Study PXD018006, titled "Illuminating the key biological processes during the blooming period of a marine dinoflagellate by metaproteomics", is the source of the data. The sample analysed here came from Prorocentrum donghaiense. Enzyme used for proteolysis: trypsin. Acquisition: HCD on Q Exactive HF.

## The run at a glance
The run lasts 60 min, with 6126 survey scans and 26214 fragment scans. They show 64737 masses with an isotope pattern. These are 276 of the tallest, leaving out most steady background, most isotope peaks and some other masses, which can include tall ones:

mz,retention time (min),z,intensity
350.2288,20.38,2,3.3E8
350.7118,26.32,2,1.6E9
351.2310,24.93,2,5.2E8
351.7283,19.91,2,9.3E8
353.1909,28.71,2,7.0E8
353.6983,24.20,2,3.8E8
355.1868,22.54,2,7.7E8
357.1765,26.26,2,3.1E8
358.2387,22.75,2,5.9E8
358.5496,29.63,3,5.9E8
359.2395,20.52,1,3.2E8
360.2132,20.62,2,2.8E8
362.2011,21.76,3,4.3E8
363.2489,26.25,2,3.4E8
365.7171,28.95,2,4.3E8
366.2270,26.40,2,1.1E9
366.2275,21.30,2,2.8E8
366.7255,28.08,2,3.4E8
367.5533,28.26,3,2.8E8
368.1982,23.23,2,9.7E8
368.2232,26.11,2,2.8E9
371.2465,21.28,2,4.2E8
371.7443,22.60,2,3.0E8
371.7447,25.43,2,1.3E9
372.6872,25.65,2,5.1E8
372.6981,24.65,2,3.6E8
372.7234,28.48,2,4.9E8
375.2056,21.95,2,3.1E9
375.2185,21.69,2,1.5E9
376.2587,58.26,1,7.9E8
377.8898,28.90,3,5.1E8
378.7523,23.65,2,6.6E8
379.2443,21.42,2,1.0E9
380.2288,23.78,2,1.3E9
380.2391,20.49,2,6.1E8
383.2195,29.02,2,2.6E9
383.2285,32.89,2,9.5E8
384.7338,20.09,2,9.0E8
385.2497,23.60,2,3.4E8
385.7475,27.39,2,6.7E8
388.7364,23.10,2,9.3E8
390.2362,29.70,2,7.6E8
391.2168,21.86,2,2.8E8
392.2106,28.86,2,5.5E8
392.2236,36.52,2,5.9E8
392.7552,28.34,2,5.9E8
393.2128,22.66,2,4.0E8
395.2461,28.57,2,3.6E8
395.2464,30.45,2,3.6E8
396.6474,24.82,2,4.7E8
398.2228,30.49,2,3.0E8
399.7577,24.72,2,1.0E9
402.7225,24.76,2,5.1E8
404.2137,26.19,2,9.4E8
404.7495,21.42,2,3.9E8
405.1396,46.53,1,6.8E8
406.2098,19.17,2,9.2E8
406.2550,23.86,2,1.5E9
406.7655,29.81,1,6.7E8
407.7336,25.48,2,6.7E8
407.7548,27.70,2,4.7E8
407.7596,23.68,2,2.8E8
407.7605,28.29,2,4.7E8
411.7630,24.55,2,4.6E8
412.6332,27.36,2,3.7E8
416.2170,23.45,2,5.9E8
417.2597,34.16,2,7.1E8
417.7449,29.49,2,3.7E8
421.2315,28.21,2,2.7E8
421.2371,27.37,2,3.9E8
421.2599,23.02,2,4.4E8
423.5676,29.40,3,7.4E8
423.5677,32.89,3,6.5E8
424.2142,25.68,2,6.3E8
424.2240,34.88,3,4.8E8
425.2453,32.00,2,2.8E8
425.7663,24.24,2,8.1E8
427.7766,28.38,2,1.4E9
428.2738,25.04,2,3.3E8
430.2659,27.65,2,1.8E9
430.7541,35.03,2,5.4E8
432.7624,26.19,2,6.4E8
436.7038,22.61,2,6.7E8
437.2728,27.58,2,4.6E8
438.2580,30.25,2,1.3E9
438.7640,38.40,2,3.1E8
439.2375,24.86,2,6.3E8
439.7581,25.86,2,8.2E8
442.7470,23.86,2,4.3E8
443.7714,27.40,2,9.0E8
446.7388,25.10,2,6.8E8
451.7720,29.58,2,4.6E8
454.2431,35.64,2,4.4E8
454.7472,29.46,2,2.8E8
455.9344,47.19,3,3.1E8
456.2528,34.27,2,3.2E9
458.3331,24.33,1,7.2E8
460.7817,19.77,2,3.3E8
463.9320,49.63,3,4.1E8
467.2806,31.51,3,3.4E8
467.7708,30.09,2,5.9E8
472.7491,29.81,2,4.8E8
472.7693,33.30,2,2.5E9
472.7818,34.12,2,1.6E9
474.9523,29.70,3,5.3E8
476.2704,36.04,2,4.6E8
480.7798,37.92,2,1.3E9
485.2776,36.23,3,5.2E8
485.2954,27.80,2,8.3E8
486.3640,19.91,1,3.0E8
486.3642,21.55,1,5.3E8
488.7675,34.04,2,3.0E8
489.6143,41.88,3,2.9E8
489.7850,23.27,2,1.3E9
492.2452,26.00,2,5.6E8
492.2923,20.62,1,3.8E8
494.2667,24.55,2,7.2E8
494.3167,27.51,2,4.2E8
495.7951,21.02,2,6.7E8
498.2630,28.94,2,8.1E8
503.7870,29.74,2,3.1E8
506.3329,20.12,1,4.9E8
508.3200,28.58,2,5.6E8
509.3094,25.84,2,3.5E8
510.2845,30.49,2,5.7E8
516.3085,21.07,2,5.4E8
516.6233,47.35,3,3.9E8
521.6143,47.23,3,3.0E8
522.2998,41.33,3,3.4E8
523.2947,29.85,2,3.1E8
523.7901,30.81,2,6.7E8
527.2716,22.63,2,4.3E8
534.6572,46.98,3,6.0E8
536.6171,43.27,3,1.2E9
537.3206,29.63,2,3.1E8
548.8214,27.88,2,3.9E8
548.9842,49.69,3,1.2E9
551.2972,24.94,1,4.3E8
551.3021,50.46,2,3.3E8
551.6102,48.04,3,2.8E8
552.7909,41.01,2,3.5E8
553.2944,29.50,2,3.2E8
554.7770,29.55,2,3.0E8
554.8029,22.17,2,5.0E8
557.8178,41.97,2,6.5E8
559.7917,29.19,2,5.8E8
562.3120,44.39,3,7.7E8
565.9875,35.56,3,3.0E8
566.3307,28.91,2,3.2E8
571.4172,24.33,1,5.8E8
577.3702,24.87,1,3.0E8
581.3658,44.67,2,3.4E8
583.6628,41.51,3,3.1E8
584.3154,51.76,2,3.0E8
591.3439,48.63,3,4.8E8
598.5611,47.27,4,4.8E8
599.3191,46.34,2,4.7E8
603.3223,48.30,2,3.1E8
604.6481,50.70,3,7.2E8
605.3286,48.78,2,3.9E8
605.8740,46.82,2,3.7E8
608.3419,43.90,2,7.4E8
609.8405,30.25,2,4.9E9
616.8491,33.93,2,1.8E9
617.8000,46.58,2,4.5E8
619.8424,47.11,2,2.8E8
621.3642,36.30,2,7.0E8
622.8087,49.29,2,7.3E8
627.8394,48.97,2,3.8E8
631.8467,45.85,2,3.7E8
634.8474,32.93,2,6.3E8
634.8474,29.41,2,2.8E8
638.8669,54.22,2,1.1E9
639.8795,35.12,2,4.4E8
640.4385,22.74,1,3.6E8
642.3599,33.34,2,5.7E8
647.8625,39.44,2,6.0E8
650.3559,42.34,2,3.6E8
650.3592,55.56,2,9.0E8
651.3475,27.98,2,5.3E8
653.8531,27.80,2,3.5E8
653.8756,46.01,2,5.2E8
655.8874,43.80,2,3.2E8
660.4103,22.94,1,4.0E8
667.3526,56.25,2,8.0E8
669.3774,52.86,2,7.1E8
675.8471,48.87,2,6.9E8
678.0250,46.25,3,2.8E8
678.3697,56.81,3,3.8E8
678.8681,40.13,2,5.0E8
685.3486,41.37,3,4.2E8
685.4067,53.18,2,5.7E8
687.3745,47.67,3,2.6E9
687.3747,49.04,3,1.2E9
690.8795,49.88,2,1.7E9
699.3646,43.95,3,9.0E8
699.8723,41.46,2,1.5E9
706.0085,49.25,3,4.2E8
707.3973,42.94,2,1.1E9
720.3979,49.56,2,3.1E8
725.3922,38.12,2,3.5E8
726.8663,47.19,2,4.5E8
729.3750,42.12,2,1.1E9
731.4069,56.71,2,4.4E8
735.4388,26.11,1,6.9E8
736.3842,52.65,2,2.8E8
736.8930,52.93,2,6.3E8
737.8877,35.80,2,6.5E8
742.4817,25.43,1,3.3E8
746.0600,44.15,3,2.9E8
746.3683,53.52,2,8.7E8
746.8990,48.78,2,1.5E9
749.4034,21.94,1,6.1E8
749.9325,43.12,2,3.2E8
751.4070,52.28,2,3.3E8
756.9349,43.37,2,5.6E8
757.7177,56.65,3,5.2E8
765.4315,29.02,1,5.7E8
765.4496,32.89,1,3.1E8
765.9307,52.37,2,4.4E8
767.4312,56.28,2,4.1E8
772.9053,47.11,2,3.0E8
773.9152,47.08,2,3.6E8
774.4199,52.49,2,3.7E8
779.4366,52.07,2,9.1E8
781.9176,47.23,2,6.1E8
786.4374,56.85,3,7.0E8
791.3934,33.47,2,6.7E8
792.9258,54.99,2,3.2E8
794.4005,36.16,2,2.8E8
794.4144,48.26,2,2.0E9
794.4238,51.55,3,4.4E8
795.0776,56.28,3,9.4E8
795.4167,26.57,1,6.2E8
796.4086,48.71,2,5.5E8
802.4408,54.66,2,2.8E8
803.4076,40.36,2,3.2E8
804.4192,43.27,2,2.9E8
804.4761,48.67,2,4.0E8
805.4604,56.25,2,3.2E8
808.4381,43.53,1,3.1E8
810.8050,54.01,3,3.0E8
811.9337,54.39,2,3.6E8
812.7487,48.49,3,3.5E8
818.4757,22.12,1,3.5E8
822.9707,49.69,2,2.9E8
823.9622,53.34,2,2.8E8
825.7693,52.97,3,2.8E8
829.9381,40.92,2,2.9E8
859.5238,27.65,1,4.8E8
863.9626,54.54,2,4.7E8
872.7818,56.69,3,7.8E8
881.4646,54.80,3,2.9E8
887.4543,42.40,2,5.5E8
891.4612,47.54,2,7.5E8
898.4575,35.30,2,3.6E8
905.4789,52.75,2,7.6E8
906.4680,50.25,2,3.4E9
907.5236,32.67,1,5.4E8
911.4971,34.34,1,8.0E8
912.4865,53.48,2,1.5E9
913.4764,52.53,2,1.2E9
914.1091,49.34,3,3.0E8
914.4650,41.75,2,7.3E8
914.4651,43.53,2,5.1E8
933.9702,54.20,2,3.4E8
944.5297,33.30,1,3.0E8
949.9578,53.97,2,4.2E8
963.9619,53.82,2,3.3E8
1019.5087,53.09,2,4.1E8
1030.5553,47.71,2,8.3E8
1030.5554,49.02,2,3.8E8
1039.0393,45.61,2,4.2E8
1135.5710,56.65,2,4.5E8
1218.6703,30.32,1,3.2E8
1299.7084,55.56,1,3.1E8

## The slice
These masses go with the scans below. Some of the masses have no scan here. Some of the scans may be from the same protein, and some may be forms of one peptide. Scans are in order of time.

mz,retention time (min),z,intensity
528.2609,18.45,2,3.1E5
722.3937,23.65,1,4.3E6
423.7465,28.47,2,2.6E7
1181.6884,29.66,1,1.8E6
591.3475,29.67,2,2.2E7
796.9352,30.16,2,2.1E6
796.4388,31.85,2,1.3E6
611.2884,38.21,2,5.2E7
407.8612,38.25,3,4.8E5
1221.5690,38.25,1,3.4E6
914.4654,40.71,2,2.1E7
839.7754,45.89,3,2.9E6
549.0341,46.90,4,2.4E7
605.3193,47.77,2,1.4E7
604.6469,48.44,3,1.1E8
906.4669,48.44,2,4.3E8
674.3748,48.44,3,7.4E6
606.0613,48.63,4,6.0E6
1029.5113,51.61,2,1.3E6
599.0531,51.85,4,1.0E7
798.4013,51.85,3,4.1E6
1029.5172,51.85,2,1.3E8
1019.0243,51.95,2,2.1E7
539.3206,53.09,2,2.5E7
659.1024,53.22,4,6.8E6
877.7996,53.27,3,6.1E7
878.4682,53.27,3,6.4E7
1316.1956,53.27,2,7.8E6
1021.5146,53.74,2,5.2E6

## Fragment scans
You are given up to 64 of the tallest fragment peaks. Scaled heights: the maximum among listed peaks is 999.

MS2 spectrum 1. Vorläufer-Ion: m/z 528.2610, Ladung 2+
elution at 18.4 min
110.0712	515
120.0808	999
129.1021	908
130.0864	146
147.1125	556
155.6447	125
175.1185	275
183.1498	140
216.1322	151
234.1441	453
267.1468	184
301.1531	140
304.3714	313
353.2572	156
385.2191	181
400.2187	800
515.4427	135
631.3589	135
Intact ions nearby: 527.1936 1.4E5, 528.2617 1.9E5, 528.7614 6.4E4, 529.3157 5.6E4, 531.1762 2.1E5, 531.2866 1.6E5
Assignments: nothing assigned
Putative IDs: none found

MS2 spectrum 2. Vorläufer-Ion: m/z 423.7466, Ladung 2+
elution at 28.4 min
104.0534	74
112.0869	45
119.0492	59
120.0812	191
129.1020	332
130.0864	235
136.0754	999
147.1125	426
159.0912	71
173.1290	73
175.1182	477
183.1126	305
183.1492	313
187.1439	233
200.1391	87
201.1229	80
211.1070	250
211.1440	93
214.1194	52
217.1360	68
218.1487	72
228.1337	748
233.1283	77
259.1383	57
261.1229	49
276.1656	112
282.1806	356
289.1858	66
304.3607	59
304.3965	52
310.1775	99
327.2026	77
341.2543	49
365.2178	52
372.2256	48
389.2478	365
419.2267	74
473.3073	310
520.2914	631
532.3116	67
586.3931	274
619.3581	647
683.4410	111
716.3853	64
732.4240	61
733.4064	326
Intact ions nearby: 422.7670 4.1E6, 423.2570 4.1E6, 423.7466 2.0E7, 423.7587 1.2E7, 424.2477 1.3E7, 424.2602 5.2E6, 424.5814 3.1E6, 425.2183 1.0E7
Assignments:
ion	m/z
y1+ +R	175.1182
y2+ +T	276.1656
y3+ +L	389.2478
y4+ +M	520.2914
y5+ +V	619.3581
y5++	310.1775
y6+ +N	733.4064
b2+ +LN	228.1337
b3+ +V	327.2026
y2-NH3+	259.1383
y3-NH3+	372.2256
y6-NH3+	716.3853
b2-NH3+	211.1070
a2+	200.1391
int(NV)	214.1194
imm(M)	104.0534
imm(R-NH3)	112.0869
Putative IDs:
1) LNVMLTR (probable)
2) LNVMITR (unlikely)
From: Uncharacterized protein (PCOR1329_LOCUS70827, A0ABN9WV56, Prorocentrum cordatum)

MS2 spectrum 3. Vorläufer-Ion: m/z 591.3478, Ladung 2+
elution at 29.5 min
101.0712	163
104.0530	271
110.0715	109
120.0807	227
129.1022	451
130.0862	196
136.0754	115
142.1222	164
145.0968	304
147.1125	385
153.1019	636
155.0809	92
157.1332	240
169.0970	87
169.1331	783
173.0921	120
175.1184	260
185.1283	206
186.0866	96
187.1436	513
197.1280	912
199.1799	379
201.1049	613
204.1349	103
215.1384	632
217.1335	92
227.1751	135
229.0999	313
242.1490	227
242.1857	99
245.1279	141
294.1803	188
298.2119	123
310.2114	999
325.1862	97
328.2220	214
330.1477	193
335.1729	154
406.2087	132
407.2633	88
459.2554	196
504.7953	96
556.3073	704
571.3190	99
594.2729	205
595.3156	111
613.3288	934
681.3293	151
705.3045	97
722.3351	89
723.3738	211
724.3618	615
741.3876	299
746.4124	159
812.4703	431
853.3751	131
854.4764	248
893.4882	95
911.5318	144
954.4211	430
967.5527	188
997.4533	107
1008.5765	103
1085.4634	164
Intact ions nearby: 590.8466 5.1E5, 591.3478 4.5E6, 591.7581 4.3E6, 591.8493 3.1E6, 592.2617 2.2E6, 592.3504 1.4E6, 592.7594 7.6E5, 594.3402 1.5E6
Assignments:
ion	m/z
y1+ +K	147.1125
y2+ +G	204.1349
y5+ +PGT	459.2554
y6+ +P	556.3073
y7+ +G	613.3288
y8+ +Q	741.3876
y9+ +I	854.4764
y10+ +L	967.5527
b2+ +LT	215.1384
b3+ +L	328.2220
y1-H2O+	129.1022
y1-NH3+	130.0862
y7-H2O+	595.3156
y8-H2O+	723.3738
y8-NH3+	724.3618
b2-H2O+	197.1280
b3-H2O+	310.2114
a2+	187.1436
int(GP)	155.0809
int(QG)	186.0866
int(LI-CO)	199.1799
int(LI)	227.1751
int(IQ)	242.1490
imm(Q)	101.0712
Putative IDs:
1) LTLIQGPPGTGK (confident)
From: a variant or close relative of Uncharacterized protein (PCOR1329_LOCUS70827, A0ABN9WV56, Prorocentrum cordatum)

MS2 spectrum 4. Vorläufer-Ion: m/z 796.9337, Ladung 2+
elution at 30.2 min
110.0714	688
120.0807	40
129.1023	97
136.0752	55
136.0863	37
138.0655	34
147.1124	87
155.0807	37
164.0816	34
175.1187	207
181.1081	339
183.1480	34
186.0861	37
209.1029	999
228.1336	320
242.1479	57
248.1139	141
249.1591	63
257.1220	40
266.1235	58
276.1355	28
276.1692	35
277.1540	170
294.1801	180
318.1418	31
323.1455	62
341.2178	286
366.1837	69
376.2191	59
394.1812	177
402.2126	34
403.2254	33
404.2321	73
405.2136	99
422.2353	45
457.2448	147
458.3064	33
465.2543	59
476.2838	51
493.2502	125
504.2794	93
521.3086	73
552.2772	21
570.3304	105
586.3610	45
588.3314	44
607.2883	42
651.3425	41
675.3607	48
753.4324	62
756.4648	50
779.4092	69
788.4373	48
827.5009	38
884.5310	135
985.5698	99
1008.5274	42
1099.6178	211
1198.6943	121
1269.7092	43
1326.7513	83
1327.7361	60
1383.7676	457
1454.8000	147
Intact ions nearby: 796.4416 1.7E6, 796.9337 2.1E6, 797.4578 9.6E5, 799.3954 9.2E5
Assignments:
ion	m/z
y1+ +R	175.1187
y4+ +GLI	458.3064
y5+ +Q	586.3610
y7+ +GI	756.4648
y8+ +A	827.5009
y9+ +G	884.5310
y10+ +T	985.5698
y11+ +N	1099.6178
y12+ +V	1198.6943
y13+ +A	1269.7092
y14+ +G	1326.7513
y15+ +G	1383.7676
y16+ +A	1454.8000
b2+ +HA	209.1029
b3+ +G	266.1235
b4+ +G	323.1455
b5+ +A	394.1812
b6+ +V	493.2502
b7+ +N	607.2883
b3-H2O+	248.1139
a2+	181.1081
a5+	366.1837
a6+	465.2543
int(QG)	186.0861
int(GAV)	228.1336
int(IQ)	242.1479
int(AGGA)	257.1220
imm(H)	110.0714
Putative IDs:
1) HAGGAVNTGAGIQGLIR at M+1 (confident)
From: 2-oxoglutarate dehydrogenase, mitochondrial (PCOR1329_LOCUS32850, A0ABN9SUZ5, Prorocentrum cordatum)

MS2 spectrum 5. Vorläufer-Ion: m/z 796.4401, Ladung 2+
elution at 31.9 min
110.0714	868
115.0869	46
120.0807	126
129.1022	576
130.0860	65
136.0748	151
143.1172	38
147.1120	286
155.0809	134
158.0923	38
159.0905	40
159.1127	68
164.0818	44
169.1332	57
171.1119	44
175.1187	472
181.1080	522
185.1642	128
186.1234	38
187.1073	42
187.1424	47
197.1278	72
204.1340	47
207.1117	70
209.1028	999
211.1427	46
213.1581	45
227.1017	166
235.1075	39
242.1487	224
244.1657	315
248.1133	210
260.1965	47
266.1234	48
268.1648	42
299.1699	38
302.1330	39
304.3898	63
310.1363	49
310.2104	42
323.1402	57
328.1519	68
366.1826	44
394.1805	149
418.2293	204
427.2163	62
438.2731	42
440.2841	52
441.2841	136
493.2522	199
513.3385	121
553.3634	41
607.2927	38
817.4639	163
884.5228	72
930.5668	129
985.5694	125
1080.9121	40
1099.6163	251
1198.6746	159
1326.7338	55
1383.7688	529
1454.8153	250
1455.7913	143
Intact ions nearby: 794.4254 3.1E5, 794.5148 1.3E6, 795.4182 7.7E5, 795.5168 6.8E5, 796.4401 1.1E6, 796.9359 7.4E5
Assignments:
ion	m/z
y1+ +R	175.1187
y9+	884.5228
y10+ +T	985.5694
y11+ +N	1099.6163
y12+ +V	1198.6746
y14+ +GA	1326.7338
y15+ +G	1383.7688
y16+ +A	1454.8153
b2+ +HA	209.1028
b3+ +G	266.1234
b4+ +G	323.1402
b5+ +A	394.1805
b6+ +V	493.2522
b7+ +N	607.2927
y1-NH3+	158.0923
y4-NH3+	441.2841
b3-H2O+	248.1133
a2+	181.1080
int(AV-CO)	143.1172
int(AV)	171.1119
int(IQ)	242.1487
int(GIQ)	299.1699
imm(H)	110.0714
Putative IDs:
1) HAGGAVNTGAGIQGLIR (confident)
From: 2-oxoglutarate dehydrogenase, mitochondrial (PCOR1329_LOCUS32850, A0ABN9SUZ5, Prorocentrum cordatum)

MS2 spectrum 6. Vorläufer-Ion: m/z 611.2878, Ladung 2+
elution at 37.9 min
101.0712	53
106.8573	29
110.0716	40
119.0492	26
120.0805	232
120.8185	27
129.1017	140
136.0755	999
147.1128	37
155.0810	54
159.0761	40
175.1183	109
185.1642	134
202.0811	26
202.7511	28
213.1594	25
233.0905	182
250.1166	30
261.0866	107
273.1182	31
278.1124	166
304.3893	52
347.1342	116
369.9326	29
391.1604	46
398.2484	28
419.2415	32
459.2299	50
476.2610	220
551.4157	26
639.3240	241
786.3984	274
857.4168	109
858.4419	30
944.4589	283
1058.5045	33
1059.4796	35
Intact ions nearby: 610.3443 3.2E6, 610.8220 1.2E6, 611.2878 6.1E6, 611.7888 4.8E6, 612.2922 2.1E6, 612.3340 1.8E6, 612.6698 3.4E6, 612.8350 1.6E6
Assignments:
ion	m/z
y1+ +R	175.1183
y3+ +PF	419.2415
y4+ +G	476.2610
y5+ +Y	639.3240
y6+ +F	786.3984
y7+ +A	857.4168
y8+ +S	944.4589
y9+ +N	1058.5045
b2+ +YN	278.1124
y4-NH3+	459.2299
b2-NH3+	261.0866
b3-H2O+	347.1342
a2+	250.1166
int(GP)	155.0810
int(SA)	159.0761
int(NS)	202.0811
int(NSA)	273.1182
imm(F)	120.0805
imm(Y)	136.0755
Putative IDs:
1) YNSAFYGPFR (confident)
From: Delta-aminolevulinic acid dehydratase (PCOR1329_LOCUS72525, A0ABN9X1D5, Prorocentrum cordatum)

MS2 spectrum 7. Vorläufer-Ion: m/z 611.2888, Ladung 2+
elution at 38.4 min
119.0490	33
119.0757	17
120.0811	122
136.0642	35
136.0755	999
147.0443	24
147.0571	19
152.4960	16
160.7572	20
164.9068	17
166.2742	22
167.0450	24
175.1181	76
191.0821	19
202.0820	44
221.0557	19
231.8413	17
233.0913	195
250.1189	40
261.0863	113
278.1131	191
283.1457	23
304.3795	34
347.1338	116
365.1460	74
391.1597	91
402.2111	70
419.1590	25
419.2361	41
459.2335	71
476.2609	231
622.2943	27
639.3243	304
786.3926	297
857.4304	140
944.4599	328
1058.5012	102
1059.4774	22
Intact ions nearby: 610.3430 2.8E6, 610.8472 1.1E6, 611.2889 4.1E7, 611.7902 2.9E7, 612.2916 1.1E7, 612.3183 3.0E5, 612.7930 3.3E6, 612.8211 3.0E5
The same precursor as scan 6. Shared peaks include scan 6's y1+, y3+, y4+, y5+, y6+, y7+, y8+ and y9+.
Assignments:
ion	m/z
y1+ +R	175.1181
y3+ +PF	419.2361
y4+ +G	476.2609
y5+ +Y	639.3243
y6+ +F	786.3926
y7+ +A	857.4304
y8+ +S	944.4599
y9+ +N	1058.5012
b2+ +YN	278.1131
b3+ +S	365.1460
y3-NH3+	402.2111
y4-NH3+	459.2335
y5-NH3+	622.2943
b2-NH3+	261.0863
b3-H2O+	347.1338
b4-NH3+	419.1590
a2+	250.1189
int(NS)	202.0820
imm(F)	120.0811
imm(Y)	136.0755
Putative IDs:
1) YNSAFYGPFR (confident)
From: Delta-aminolevulinic acid dehydratase (PCOR1329_LOCUS72525, A0ABN9X1D5, Prorocentrum cordatum)

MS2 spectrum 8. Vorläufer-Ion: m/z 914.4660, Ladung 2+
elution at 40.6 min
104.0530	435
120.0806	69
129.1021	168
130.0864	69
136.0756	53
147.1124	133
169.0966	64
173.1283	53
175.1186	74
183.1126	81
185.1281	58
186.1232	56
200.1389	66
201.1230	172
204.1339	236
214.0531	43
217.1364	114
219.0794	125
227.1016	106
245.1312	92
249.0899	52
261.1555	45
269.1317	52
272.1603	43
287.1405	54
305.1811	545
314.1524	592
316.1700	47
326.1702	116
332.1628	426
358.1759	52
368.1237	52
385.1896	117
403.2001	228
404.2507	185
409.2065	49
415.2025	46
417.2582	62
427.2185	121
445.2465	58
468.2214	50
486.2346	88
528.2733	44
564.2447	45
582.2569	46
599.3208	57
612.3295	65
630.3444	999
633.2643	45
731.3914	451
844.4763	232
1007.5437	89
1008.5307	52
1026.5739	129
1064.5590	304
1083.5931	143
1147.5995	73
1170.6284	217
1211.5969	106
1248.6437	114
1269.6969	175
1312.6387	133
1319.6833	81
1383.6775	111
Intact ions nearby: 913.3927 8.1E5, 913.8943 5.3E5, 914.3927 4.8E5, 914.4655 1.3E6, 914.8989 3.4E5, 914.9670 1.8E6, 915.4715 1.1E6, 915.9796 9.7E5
Assignments:
ion	m/z
y1+ +K	147.1124
y2+ +G	204.1339
y3+ +T	305.1811
y4+ +V	404.2507
y6+ +PE	630.3444
y7+ +T	731.3914
y8+ +I	844.4763
y9+ +Y	1007.5437
y10+ +G	1064.5590
y11+ +M(ox)	1211.5969
y12+ +T	1312.6387
y13+ +A	1383.6775
b2+ +IS	201.1230
b3+ +M	332.1628
b4+ +L	445.2465
y1-H2O+	129.1021
y1-NH3+	130.0864
y2-H2O+	186.1232
y6-H2O+	612.3295
y11-CH4SO+	1147.5995
y12-CH4SO+	1248.6437
y13-CH4SO+	1319.6833
b2-H2O+	183.1126
b3-H2O+	314.1524
b6-H2O+	599.3208
a2+	173.1283
int(LA)	185.1281
int(ML-CO)	217.1364
int(SM)	219.0794
int(PE)	227.1016
int(ML)	245.1312
int(TM(ox))	249.0899
int(MLA)	316.1700
int(PEV)	326.1702
int(M(ox)GY)	368.1237
int(SMLA)	403.2001
int(TPEV)	427.2185
imm(M)	104.0530
imm(Y)	136.0756
Putative IDs:
1) ISMLATM(ox)GYITPEVTGK (likely)

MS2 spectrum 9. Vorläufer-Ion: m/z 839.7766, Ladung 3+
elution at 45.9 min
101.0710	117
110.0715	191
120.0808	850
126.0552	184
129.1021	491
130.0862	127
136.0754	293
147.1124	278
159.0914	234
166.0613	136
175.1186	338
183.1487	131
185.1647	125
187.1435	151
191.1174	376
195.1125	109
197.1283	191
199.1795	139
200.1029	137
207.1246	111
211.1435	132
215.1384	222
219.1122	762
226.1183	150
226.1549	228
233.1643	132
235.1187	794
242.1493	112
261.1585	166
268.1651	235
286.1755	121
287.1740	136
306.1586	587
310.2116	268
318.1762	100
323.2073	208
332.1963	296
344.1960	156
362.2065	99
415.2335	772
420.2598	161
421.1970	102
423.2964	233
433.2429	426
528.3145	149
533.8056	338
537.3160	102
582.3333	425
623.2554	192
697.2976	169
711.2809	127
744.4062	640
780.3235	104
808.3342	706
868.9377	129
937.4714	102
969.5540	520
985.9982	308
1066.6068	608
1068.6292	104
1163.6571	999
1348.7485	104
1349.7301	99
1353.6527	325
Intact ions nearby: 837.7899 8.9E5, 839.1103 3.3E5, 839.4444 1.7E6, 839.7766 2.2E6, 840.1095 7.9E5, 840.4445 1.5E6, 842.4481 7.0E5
Assignments:
ion	m/z
y1+ +R	175.1186
y2+ +M	306.1586
y6+	744.4062
y8+ +PK	969.5540
y9+ +P	1066.6068
y9++	533.8056
y10+ +P	1163.6571
y10++	582.3333
y12+ +GQ	1348.7485
y15++ +WSD	868.9377
y16++ +H	937.4714
y17++ +P	985.9982
b2+ +FA	219.1122
b3+ +L	332.1963
b4+ +T	433.2429
b12+	1353.6527
b4-H2O+	415.2335
b5-H2O+	528.3145
a2+	191.1174
int(LP-CO)	183.1487
int(LT-CO)	187.1435
int(PP)	195.1125
int(LT-H2O)	197.1283
int(PH-CO)	207.1246
int(LP)	211.1435
int(LT)	215.1384
int(QP)	226.1183
int(PK)	226.1549
int(PH)	235.1187
int(ALT-H2O)	268.1651
int(ALT)	286.1755
int(PLV)	310.2116
int(PPK)	323.2073
int(PPPK)	420.2598
int(PHW)	421.1970
int(PHWSD)	623.2554
imm(Q)	101.0710
imm(H)	110.0715
imm(F)	120.0808
imm(W)	159.0914
Putative IDs:
1) FALTLPHWSDGQPPPKPLVEMR at M+1 (confident)
From: Dynamin GTPase domain-containing protein (PCOR1329_LOCUS66098, A0ABN9WGH1, Prorocentrum cordatum)

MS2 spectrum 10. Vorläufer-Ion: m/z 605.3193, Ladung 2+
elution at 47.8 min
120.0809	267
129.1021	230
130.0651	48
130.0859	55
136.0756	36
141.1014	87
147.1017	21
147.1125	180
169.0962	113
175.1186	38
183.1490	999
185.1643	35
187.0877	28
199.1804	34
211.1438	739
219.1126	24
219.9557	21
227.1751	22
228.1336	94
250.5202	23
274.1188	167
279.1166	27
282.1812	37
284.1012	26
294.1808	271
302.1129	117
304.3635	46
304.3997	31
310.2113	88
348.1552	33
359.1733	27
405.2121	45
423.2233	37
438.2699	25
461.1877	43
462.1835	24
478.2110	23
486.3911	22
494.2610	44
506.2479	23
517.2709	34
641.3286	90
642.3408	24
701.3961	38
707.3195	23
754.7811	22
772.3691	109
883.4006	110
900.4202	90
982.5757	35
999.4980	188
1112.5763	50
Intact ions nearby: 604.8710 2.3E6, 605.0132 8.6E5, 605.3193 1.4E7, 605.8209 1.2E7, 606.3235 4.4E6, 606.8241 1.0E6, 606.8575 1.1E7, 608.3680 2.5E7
Assignments:
ion	m/z
y1+ +K	147.1125
y2+ +F	294.1808
y3+ +E	423.2233
y4+ +A	494.2610
y5+ +F	641.3286
y6+ +M	772.3691
y7+ +Q	900.4202
y8+ +V	999.4980
y9+ +L	1112.5763
b2+ +PL	211.1438
b3+ +V	310.2113
b4+ +Q	438.2699
y1-H2O+	129.1021
y1-NH3+	130.0859
y3-H2O+	405.2121
y7-NH3+	883.4006
a2+	183.1490
int(FA)	219.1126
int(VQ)	228.1336
int(MF)	279.1166
int(FAE)	348.1552
int(VQM)	359.1733
int(QMFA)	478.2110
imm(F)	120.0809
Putative IDs:
1) PLVQMFAEFK (confident)
From: 2-oxoglutarate dehydrogenase, mitochondrial (PCOR1329_LOCUS32850, A0ABN9SUZ5, Prorocentrum cordatum)

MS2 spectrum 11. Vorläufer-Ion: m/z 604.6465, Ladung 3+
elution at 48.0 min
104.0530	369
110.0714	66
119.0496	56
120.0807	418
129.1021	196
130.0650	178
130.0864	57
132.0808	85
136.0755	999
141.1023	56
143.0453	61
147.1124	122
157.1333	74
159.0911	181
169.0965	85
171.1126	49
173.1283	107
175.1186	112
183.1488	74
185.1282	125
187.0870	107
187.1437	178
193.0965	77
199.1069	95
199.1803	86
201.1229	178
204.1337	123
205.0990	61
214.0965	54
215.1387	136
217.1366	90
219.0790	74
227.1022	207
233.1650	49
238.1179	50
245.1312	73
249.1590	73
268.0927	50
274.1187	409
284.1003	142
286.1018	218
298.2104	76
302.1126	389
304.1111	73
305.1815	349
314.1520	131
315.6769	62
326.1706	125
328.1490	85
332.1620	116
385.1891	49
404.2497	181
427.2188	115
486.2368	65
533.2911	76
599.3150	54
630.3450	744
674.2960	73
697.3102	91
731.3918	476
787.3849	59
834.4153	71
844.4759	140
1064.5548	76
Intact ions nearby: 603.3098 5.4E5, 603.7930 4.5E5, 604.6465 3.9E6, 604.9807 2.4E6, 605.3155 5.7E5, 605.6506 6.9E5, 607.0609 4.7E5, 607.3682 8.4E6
Assignments:
ion	m/z
y1+ +K	147.1124
y2+ +G	204.1337
y3+ +T	305.1815
y4+ +V	404.2497
y5+ +E	533.2911
y6+ +P	630.3450
y6++	315.6769
y7+ +T	731.3918
y8+ +I	844.4759
y10+ +GY	1064.5548
b2+ +IS	201.1229
b3+ +M	332.1620
y1-H2O+	129.1021
y1-NH3+	130.0864
b3-H2O+	314.1520
b6-H2O+	599.3150
b8-H2O+	787.3849
a2+	173.1283
int(LA-CO)	157.1333
int(TP-CO)	171.1126
int(LA)	185.1282
int(IT-CO)	187.1437
int(TP)	199.1069
int(IT)	215.1387
int(ML-CO)	217.1366
int(SM)	219.0790
int(PE)	227.1022
int(ML)	245.1312
int(PEV)	326.1706
int(TPE)	328.1490
int(TPEV)	427.2188
imm(M)	104.0530
imm(Y)	136.0755
Putative IDs:
1) ISMLATMGYITPEVTGK (likely)

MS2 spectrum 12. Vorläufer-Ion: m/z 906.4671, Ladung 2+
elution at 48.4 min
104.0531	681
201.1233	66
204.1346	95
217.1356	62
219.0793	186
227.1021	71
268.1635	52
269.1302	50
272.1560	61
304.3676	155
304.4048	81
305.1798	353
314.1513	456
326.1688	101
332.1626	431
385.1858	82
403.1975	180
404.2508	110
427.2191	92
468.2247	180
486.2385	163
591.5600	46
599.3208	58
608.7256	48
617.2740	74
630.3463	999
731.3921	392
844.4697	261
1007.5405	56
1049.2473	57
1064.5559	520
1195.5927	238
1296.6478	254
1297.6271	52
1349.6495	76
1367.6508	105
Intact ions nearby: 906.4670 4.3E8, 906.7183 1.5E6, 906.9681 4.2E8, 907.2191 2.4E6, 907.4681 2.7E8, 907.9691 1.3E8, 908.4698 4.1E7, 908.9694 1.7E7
Assignments:
ion	m/z
y2+ +GK	204.1346
y3+ +T	305.1798
y4+ +V	404.2508
y6+ +PE	630.3463
y7+ +T	731.3921
y8+ +I	844.4697
y9+ +Y	1007.5405
y10+ +G	1064.5559
y11+ +M	1195.5927
y12+ +T	1296.6478
b2+ +IS	201.1233
b3+ +M	332.1626
b3-H2O+	314.1513
b6-H2O+	599.3208
int(SM)	219.0793
int(PE)	227.1021
int(PEV)	326.1688
int(SMLA)	403.1975
int(TPEV)	427.2191
imm(M)	104.0531
Putative IDs:
1) ISMLATMGYITPEVTGK (likely)

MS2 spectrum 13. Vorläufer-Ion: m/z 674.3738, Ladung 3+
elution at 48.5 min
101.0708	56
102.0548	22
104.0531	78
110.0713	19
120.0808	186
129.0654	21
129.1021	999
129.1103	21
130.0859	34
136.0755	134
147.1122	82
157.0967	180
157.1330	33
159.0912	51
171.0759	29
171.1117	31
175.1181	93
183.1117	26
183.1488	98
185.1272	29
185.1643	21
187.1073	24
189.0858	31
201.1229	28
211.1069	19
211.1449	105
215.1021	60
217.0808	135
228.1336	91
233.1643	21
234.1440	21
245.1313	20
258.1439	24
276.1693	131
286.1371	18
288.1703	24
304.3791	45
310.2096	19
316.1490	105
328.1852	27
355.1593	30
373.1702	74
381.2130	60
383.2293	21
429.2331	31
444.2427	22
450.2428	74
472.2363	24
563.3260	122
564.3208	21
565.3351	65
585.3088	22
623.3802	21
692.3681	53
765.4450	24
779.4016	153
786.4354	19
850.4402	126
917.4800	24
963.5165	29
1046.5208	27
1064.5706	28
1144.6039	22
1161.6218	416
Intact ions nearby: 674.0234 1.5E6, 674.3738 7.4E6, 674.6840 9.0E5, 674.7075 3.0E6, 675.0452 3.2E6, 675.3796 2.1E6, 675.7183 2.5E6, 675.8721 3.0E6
Assignments:
ion	m/z
y1+ +R	175.1181
y3+ +QF	450.2428
y4+ +I	563.3260
y5+ +E	692.3681
y6+ +S	779.4016
y7+ +A	850.4402
y8+ +L	963.5165
y9+ +T	1064.5706
y10+ +P	1161.6218
b2+ +GV	157.0967
b3+ +T	258.1439
b4+ +D	373.1702
b5+ +V	472.2363
b15++	786.4354
y10-NH3+	1144.6039
b4-H2O+	355.1593
a2+	129.1021
a5+	444.2427
int(LA-CO)	157.1330
int(VT-H2O)	183.1117
int(LA)	185.1272
int(DV-CO)	187.1073
int(TD-CO)	189.0858
int(VT)	201.1229
int(DV)	215.1021
int(TD)	217.0808
int(FK)	276.1693
int(VTD)	316.1490
int(DVL)	328.1852
int(PTLA)	383.2293
int(TDVL)	429.2331
imm(Q)	101.0708
imm(E)	102.0548
imm(F)	120.0808
Putative IDs:
1) GVTDVLFKPTLASEIQFR (confident)
From: Phosphoribosyl-AMP cyclohydrolase (PCOR1329_LOCUS24977, A0ABN9RYV1, Prorocentrum cordatum)

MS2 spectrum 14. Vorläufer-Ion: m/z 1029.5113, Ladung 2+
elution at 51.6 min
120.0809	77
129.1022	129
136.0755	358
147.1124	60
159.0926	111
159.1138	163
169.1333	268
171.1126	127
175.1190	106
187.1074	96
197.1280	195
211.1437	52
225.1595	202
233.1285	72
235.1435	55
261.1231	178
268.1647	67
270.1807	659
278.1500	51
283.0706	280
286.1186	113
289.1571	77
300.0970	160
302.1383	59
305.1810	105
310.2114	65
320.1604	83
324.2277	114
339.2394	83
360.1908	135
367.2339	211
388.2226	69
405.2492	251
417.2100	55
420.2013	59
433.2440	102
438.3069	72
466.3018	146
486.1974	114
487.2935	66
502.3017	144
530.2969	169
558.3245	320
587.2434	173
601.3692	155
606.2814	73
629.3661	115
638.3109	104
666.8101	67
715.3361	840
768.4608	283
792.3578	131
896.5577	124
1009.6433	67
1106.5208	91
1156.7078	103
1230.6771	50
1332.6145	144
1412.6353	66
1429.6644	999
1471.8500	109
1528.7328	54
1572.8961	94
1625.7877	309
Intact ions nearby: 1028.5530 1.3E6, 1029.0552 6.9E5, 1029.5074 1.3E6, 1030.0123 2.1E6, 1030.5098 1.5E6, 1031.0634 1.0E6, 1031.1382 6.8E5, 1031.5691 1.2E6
Assignments:
ion	m/z
y1+ +R	175.1190
y3+ +MN	420.2013
y4+ +W	606.2814
y8+	1106.5208
y10+ +PE	1332.6145
y10++	666.8101
y11+ +P	1429.6644
y11++	715.3361
y12+ +V	1528.7328
y13+ +P	1625.7877
b2+ +LG	171.1126
b3+ +V	270.1807
b4+ +Y	433.2440
b5+ +P	530.2969
b6+ +V	629.3661
y11-NH3+	1412.6353
a4+	405.2492
a5+	502.3017
a6+	601.3692
int(PV-CO)	169.1333
int(PV)	197.1280
int(YP-CO)	233.1285
int(YP)	261.1231
int(GVY)	320.1604
int(VYP)	360.1908
int(GVYP)	417.2100
imm(Y)	136.0755
imm(W)	159.0926
Putative IDs:
1) LGVYPVPPEANIW(ox)WMNR (possible)
2) LGVYPVPP(ox)EANIWWMNR (unlikely)
3) LGVYPVPPEANIWWM(ox)NR (unlikely)
From: Complex I-B17 (PCOR1329_LOCUS54808, A0ABN9V578, Prorocentrum cordatum)

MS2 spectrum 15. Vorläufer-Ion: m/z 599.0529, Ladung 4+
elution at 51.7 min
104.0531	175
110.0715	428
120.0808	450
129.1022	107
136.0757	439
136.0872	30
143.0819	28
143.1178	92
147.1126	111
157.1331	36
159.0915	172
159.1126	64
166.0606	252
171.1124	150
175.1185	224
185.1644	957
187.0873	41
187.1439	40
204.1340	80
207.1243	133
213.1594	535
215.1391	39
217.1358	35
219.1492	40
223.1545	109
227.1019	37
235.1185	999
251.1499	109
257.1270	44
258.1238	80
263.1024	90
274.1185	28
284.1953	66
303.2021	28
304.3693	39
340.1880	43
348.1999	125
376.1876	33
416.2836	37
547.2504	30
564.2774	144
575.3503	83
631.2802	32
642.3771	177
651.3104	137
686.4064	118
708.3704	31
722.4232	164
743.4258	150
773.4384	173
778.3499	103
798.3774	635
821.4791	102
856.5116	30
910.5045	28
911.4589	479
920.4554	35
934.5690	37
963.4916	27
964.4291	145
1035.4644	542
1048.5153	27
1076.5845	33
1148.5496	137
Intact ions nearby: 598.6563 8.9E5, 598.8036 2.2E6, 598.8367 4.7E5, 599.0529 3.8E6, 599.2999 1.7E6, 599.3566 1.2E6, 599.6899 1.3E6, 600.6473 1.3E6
Assignments:
ion	m/z
y1+ +R	175.1185
y4+ +PYE	564.2774
y5+ +S	651.3104
y6+ +F	798.3774
y7+ +I	911.4589
y8+ +H	1048.5153
b2+ +VL	213.1594
b3+ +A	284.1953
b16++	963.4916
y4-NH3+	547.2504
a2+	185.1644
int(PH-CO)	207.1243
int(HI-CO)	223.1545
int(PH)	235.1185
int(HI)	251.1499
int(AW)	258.1238
int(PHI)	348.1999
imm(H)	110.0715
imm(F)	120.0808
imm(Y)	136.0757
imm(W)	159.0915
Putative IDs:
1) VLAWFFRPDDPHIFSPYER at M+1 (confident)
From: CPL domain-containing protein (PCOR1329_LOCUS52890, A0ABN9V074, Prorocentrum cordatum)

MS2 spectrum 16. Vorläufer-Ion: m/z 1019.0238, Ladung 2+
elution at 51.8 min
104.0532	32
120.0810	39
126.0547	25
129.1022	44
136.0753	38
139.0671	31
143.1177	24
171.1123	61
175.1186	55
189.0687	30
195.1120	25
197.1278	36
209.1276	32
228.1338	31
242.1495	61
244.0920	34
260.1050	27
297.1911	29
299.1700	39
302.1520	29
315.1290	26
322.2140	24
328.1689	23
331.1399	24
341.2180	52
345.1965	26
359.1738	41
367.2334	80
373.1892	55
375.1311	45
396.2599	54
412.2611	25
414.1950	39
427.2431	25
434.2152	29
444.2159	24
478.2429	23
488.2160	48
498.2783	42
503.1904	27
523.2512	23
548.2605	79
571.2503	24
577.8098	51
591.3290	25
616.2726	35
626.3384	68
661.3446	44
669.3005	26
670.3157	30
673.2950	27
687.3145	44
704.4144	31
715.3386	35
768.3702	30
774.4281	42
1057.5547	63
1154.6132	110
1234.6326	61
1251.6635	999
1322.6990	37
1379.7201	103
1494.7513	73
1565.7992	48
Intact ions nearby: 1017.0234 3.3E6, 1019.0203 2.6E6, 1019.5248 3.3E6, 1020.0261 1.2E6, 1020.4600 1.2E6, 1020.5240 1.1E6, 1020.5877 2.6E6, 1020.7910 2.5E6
Assignments: nothing assigned
Putative IDs: unassigned

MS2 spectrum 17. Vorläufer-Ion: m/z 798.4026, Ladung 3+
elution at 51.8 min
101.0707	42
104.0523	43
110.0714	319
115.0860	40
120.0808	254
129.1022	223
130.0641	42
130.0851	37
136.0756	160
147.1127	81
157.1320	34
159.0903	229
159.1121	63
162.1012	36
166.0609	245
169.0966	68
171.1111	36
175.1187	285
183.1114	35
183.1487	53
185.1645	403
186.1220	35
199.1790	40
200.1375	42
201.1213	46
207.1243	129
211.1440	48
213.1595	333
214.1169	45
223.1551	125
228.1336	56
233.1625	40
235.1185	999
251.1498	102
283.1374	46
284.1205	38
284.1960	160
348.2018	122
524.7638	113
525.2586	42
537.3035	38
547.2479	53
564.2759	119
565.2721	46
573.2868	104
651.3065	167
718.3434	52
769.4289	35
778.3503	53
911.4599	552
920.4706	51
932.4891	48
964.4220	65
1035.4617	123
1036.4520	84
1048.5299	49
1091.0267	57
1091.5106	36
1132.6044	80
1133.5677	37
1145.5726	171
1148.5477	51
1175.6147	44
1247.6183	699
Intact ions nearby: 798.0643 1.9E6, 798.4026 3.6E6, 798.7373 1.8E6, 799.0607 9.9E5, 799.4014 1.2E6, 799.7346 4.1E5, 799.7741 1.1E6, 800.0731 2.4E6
Assignments:
ion	m/z
y1+ +R	175.1187
y4+ +PYE	564.2759
y5+ +S	651.3065
y7+ +IF	911.4599
y8++ +H	524.7638
y9+ +P	1145.5726
y9++	573.2868
b2+ +VL	213.1595
b3+ +A	284.1960
b10+	1247.6183
y4-NH3+	547.2479
a2+	185.1645
int(PH-CO)	207.1243
int(HI-CO)	223.1551
int(PH)	235.1185
int(HI)	251.1498
int(PHI)	348.2018
imm(H)	110.0714
imm(F)	120.0808
imm(Y)	136.0756
imm(W)	159.0903
Putative IDs:
1) VLAWFFRPDDPHIFSPYER at M+1 (confident)
From: CPL domain-containing protein (PCOR1329_LOCUS52890, A0ABN9V074, Prorocentrum cordatum)

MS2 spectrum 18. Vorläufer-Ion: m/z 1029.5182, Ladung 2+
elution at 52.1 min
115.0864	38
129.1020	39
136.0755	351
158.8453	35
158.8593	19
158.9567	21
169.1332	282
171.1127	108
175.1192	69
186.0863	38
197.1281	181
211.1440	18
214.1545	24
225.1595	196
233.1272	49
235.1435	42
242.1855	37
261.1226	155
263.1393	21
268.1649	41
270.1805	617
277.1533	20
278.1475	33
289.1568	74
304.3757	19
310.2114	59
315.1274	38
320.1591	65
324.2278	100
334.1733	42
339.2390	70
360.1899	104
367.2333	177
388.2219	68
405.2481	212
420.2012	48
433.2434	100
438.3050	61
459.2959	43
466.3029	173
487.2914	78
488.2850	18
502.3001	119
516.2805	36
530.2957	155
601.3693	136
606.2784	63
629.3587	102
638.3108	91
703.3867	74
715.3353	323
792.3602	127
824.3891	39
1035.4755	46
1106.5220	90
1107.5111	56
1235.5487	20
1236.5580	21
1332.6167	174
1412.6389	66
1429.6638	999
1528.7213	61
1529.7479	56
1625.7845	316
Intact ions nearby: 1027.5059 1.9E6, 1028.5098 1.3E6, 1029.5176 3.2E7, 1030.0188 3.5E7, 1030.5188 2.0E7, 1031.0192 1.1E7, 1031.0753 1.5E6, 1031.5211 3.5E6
Assignments:
ion	m/z
y1+ +R	175.1192
y2+ +N	289.1568
y3+ +M	420.2012
y4+ +W	606.2784
y7+ +NIW(ox)	1035.4755
y8+ +A	1106.5220
y9+ +E	1235.5487
y10+ +P	1332.6167
y11+ +P	1429.6638
y11++	715.3353
y12+ +V	1528.7213
y13+ +P	1625.7845
b2+ +LG	171.1127
b3+ +V	270.1805
b4+ +Y	433.2434
b5+ +P	530.2957
b6+ +V	629.3587
y11-NH3+	1412.6389
a3+	242.1855
a4+	405.2481
a5+	502.3001
a6+	601.3693
int(PV-CO)	169.1332
int(AN)	186.0863
int(PV)	197.1281
int(YP-CO)	233.1272
int(VY-CO)	235.1435
int(YP)	261.1226
int(VY)	263.1393
int(EAN)	315.1274
int(GVY)	320.1591
int(VYP)	360.1899
imm(Y)	136.0755
y9+ iso1	1236.5580
Putative IDs:
1) LGVYPVPPEANIW(ox)WMNR (probable)
2) LGVYPVPPEANIWWM(ox)NR (unlikely)
From: Complex I-B17 (PCOR1329_LOCUS54808, A0ABN9V578, Prorocentrum cordatum)

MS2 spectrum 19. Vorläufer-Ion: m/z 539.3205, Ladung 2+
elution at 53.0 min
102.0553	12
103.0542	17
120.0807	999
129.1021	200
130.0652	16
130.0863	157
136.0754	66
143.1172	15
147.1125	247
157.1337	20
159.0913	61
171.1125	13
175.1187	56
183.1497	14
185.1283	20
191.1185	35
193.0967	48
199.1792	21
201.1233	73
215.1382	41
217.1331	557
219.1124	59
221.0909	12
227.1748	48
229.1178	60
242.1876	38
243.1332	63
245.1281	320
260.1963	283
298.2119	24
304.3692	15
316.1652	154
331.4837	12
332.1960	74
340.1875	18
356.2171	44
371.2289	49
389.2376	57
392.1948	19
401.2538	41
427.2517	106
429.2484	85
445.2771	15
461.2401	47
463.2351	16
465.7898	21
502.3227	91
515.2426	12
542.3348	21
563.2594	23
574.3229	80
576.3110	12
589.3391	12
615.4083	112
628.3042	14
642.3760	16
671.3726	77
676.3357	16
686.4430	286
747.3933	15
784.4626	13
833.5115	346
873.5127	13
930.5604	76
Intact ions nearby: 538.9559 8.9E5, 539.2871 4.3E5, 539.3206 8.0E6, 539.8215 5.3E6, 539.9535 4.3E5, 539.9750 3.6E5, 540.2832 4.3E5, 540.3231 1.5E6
Assignments: nothing assigned
Putative IDs: no peptide assigned

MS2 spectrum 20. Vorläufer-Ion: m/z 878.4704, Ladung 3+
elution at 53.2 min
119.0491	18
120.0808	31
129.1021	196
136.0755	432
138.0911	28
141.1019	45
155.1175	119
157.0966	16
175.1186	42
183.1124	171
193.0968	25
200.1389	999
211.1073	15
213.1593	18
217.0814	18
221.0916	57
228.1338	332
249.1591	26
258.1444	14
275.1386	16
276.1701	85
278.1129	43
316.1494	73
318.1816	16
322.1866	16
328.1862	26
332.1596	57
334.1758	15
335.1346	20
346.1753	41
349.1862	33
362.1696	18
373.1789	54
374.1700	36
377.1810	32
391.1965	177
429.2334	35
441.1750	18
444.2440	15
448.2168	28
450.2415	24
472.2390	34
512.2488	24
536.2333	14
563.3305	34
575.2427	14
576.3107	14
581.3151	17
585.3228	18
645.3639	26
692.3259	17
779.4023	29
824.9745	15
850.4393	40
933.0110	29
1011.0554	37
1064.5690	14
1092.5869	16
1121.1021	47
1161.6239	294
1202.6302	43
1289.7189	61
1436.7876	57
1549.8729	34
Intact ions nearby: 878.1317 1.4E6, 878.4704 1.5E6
Assignments:
ion	m/z
y1+ +R	175.1186
y2+ +F	322.1866
y3+ +Q	450.2415
y4+ +I	563.3305
y6+ +SE	779.4023
y7+ +A	850.4393
y9+ +TL	1064.5690
y10+ +P	1161.6239
y10++	581.3151
y11+ +K	1289.7189
y11++	645.3639
y12+ +F	1436.7876
y13+ +L	1549.8729
y14++ +V	824.9745
y16++ +TD	933.0110
y18++ +GV	1011.0554
y19++ +Y	1092.5869
y20++ +G	1121.1021
y21++ +Y	1202.6302
b2+ +NL	228.1338
b3+ +Y	391.1965
b4+ +G	448.2168
b2-NH3+	211.1073
b3-NH3+	374.1700
a2+	200.1389
int(GV-CO)	129.1021
int(GV)	157.0966
int(YG-CO)	193.0968
int(VL)	213.1593
int(TD)	217.0814
int(YG)	221.0916
int(GVT)	258.1444
int(FK)	276.1701
int(GYG)	278.1129
int(VTD)	316.1494
int(DVL)	328.1862
int(LYG)	334.1758
int(GYGV)	377.1810
int(TDVL)	429.2334
int(YGYG)	441.1750
imm(F)	120.0808
imm(Y)	136.0755
Putative IDs:
1) NLYGYGVTDVLFKPTLASEIQFR at M+2 (confident)
From: Phosphoribosyl-AMP cyclohydrolase (PCOR1329_LOCUS24977, A0ABN9RYV1, Prorocentrum cordatum)

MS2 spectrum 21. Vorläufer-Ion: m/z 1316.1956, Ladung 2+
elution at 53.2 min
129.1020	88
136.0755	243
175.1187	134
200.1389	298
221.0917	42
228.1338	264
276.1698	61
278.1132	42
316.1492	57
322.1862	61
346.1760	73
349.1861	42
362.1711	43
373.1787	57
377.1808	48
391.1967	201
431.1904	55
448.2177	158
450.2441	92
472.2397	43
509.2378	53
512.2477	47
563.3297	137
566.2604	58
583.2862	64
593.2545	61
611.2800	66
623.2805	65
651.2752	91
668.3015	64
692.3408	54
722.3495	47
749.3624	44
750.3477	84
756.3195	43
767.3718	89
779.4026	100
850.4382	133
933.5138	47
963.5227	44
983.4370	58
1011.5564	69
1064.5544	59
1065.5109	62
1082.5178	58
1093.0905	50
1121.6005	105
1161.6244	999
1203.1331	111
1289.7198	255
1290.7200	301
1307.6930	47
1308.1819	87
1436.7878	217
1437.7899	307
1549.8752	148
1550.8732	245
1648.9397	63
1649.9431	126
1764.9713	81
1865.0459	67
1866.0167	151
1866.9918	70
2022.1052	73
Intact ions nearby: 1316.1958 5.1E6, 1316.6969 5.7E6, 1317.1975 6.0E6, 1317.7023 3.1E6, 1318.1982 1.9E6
Compared with scan 13, the neutral mass is about 610.28 Da heavier. The peaks in common include that scan's y1+, y3+, y4+, y6+, y7+, y8+ and y10+. Shifted by that mass: that scan's b2+ to 767.3718 (b7+ here), b4+ to 983.4370 (b9+ here), b5+ to 1082.5178 (b10+ here).
Assignments:
ion	m/z
y1+ +R	175.1187
y2+ +F	322.1862
y3+ +Q	450.2441
y4+ +I	563.3297
y6+ +SE	779.4026
y7+ +A	850.4382
y8+ +L	963.5227
y10+ +PT	1161.6244
y11+ +K	1289.7198
y12+ +F	1436.7878
y13+ +L	1549.8752
y14+ +V	1648.9397
b2+ +NL	228.1338
b3+ +Y	391.1967
b4+ +G	448.2177
b5+ +Y	611.2800
b6+ +G	668.3015
b7+ +V	767.3718
b9+ +TD	983.4370
b10+ +V	1082.5178
b4-NH3+	431.1904
b6-NH3+	651.2752
b7-H2O+	749.3624
b7-NH3+	750.3477
a2+	200.1389
a5+	583.2862
int(YG)	221.0917
int(FK)	276.1698
int(GYG)	278.1132
int(VTD)	316.1492
int(GYGV)	377.1808
imm(Y)	136.0755
y11+ iso1	1290.7200
y12+ iso1	1437.7899
y13+ iso1	1550.8732
Putative IDs:
1) NLYGYGVTDVLFKPTLASEIQFR (confident)
From: Phosphoribosyl-AMP cyclohydrolase (PCOR1329_LOCUS24977, A0ABN9RYV1, Prorocentrum cordatum)

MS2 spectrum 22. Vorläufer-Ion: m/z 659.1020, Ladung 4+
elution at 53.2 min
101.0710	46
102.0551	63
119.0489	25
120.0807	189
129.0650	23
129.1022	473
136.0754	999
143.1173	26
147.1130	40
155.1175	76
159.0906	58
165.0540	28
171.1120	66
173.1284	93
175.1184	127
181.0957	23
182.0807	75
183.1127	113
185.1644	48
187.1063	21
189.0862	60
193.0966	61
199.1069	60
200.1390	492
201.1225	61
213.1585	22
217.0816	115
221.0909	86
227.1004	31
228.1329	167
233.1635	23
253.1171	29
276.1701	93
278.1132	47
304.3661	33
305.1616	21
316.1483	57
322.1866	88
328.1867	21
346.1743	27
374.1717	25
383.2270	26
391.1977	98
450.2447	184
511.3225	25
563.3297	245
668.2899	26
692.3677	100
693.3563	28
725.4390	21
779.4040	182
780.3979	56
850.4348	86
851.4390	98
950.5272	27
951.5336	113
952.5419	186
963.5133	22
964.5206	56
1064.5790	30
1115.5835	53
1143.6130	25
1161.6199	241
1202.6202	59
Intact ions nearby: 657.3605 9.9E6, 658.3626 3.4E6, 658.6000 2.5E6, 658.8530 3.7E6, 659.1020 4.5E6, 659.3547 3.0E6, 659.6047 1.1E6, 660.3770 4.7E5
Assignments:
ion	m/z
y1+ +R	175.1184
y2+ +F	322.1866
y3+ +Q	450.2447
y4+ +I	563.3297
y5+ +E	692.3677
y6+ +S	779.4040
y7+ +A	850.4348
y8+ +L	963.5133
y9+ +T	1064.5790
y10+ +P	1161.6199
y21++	1202.6202
b2+ +NL	228.1329
b3+ +Y	391.1977
y2-NH3+	305.1616
y10-H2O+	1143.6130
b3-NH3+	374.1717
a2+	200.1390
int(PT-CO)	171.1120
int(VT-CO)	173.1284
int(PT-H2O)	181.0957
int(VT-H2O)	183.1127
int(VL-CO)	185.1644
int(TD-CO)	189.0862
int(YG-CO)	193.0966
int(PT)	199.1069
int(VT)	201.1225
int(VL)	213.1585
int(TD)	217.0816
int(YG)	221.0909
int(FK)	276.1701
int(GYG)	278.1132
int(VTD)	316.1483
int(DVL)	328.1867
int(PTLA)	383.2270
imm(Q)	101.0710
imm(E)	102.0551
imm(F)	120.0807
imm(Y)	136.0754
y7+ iso1	851.4390
y8+ iso1	964.5206
Putative IDs:
1) NLYGYGVTDVLFKPTLASEIQFR at M+2 (confident)
From: Phosphoribosyl-AMP cyclohydrolase (PCOR1329_LOCUS24977, A0ABN9RYV1, Prorocentrum cordatum)

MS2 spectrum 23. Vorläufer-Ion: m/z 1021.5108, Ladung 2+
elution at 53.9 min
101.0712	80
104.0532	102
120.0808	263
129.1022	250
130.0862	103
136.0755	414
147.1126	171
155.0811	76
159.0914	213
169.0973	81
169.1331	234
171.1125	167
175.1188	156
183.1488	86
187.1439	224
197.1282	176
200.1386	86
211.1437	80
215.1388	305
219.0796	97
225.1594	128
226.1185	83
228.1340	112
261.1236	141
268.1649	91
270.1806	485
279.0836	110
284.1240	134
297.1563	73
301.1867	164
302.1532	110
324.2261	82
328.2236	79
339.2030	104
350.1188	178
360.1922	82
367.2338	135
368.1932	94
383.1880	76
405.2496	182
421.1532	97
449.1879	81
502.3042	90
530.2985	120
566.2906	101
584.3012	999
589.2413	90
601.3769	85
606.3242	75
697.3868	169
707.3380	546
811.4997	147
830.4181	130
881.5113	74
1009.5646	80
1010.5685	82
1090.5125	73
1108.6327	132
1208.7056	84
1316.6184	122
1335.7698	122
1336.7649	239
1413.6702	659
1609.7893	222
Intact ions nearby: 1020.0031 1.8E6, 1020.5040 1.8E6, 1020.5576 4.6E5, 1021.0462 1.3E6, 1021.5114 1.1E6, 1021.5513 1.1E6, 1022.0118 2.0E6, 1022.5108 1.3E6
Against scan 18, this peptide measures about 16.01 Da lighter. Recurring here: that scan's b2+, b3+, b5+ and y1+. Shifted by that mass, divided by the ion's charge: scan 18's y10+ to 1316.6184, y11+ to 1413.6702, y11++ to 707.3380, y13+ to 1609.7893.
Assignments:
ion	m/z
y1+ +R	175.1188
y10+	1316.6184
y11+ +P	1413.6702
y11++	707.3380
y13+ +PV	1609.7893
b2+ +LG	171.1125
b3+ +V	270.1806
b5+ +YP	530.2985
a5+	502.3042
int(VYP)	360.1922
imm(M)	104.0532
imm(Y)	136.0755
imm(W)	159.0914
Putative IDs:
1) LGVYPVPPEANIWWMNR (probable)
From: Complex I-B17 (PCOR1329_LOCUS54808, A0ABN9V578, Prorocentrum cordatum)

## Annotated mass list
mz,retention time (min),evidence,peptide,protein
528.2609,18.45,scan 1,unlabelled,-
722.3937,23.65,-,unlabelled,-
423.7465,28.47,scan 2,LNVMLTR,Uncharacterized protein (A0ABN9WV56)
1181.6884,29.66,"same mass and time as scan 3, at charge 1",LTLIQGPPGTGK,a variant or close relative of Uncharacterized protein (A0ABN9WV56)
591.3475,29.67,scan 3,LTLIQGPPGTGK,a variant or close relative of Uncharacterized protein (A0ABN9WV56)
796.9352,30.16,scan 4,HAGGAVNTGAGIQGLIR at M+1,"2-oxoglutarate dehydrogenase, mitochondrial (A0ABN9SUZ5)"
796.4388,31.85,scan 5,HAGGAVNTGAGIQGLIR,"2-oxoglutarate dehydrogenase, mitochondrial (A0ABN9SUZ5)"
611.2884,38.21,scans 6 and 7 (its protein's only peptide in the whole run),YNSAFYGPFR,Delta-aminolevulinic acid dehydratase (A0ABN9X1D5) (rests on one peptide)
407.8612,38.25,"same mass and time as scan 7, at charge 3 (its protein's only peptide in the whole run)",YNSAFYGPFR,Delta-aminolevulinic acid dehydratase (A0ABN9X1D5) (rests on one peptide)
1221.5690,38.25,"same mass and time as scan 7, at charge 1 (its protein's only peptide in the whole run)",YNSAFYGPFR,Delta-aminolevulinic acid dehydratase (A0ABN9X1D5) (rests on one peptide)
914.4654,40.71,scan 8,ISMLATM(ox)GYITPEVTGK (uncertain),-
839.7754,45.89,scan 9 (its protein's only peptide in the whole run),FALTLPHWSDGQPPPKPLVEMR at M+1,Dynamin GTPase domain-containing protein (A0ABN9WGH1) (rests on one peptide)
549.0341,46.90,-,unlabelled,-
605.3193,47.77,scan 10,PLVQMFAEFK,"2-oxoglutarate dehydrogenase, mitochondrial (A0ABN9SUZ5)"
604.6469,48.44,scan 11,ISMLATMGYITPEVTGK (uncertain),-
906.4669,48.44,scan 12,ISMLATMGYITPEVTGK (uncertain),-
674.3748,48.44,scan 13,GVTDVLFKPTLASEIQFR,Phosphoribosyl-AMP cyclohydrolase (A0ABN9RYV1)
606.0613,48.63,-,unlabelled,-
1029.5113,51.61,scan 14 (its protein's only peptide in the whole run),LGVYPVPPEANIW(ox)WMNR (site uncertain),Complex I-B17 (A0ABN9V578) (rests on one peptide)
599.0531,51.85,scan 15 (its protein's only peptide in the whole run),VLAWFFRPDDPHIFSPYER at M+1,CPL domain-containing protein (A0ABN9V074) (rests on one peptide)
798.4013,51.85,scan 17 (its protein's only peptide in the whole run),VLAWFFRPDDPHIFSPYER at M+1,CPL domain-containing protein (A0ABN9V074) (rests on one peptide)
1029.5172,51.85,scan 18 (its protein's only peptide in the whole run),LGVYPVPPEANIW(ox)WMNR (site uncertain),Complex I-B17 (A0ABN9V578) (rests on one peptide)
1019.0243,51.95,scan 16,unlabelled,-
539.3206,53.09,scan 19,unlabelled,-
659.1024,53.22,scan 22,NLYGYGVTDVLFKPTLASEIQFR at M+2,Phosphoribosyl-AMP cyclohydrolase (A0ABN9RYV1)
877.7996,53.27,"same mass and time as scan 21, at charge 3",NLYGYGVTDVLFKPTLASEIQFR,Phosphoribosyl-AMP cyclohydrolase (A0ABN9RYV1)
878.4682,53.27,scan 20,NLYGYGVTDVLFKPTLASEIQFR at M+2,Phosphoribosyl-AMP cyclohydrolase (A0ABN9RYV1)
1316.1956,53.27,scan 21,NLYGYGVTDVLFKPTLASEIQFR,Phosphoribosyl-AMP cyclohydrolase (A0ABN9RYV1)
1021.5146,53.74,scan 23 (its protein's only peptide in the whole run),LGVYPVPPEANIWWMNR,Complex I-B17 (A0ABN9V578) (rests on one peptide)

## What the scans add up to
- Scans 2 and 3: 2 peptides of Uncharacterized protein (PCOR1329_LOCUS70827, A0ABN9WV56, Prorocentrum cordatum) or of its close relatives.
- Scans 4, 5 and 10: 2 peptides of 2-oxoglutarate dehydrogenase, mitochondrial (PCOR1329_LOCUS32850, A0ABN9SUZ5, Prorocentrum cordatum). These scans cover residues 104-120 and 312-321 of its 3637 residues.
- Scans 13, 20, 21 and 22: 2 peptides of Phosphoribosyl-AMP cyclohydrolase (PCOR1329_LOCUS24977, A0ABN9RYV1, Prorocentrum cordatum). These scans cover residues 161-183 of its 433 residues.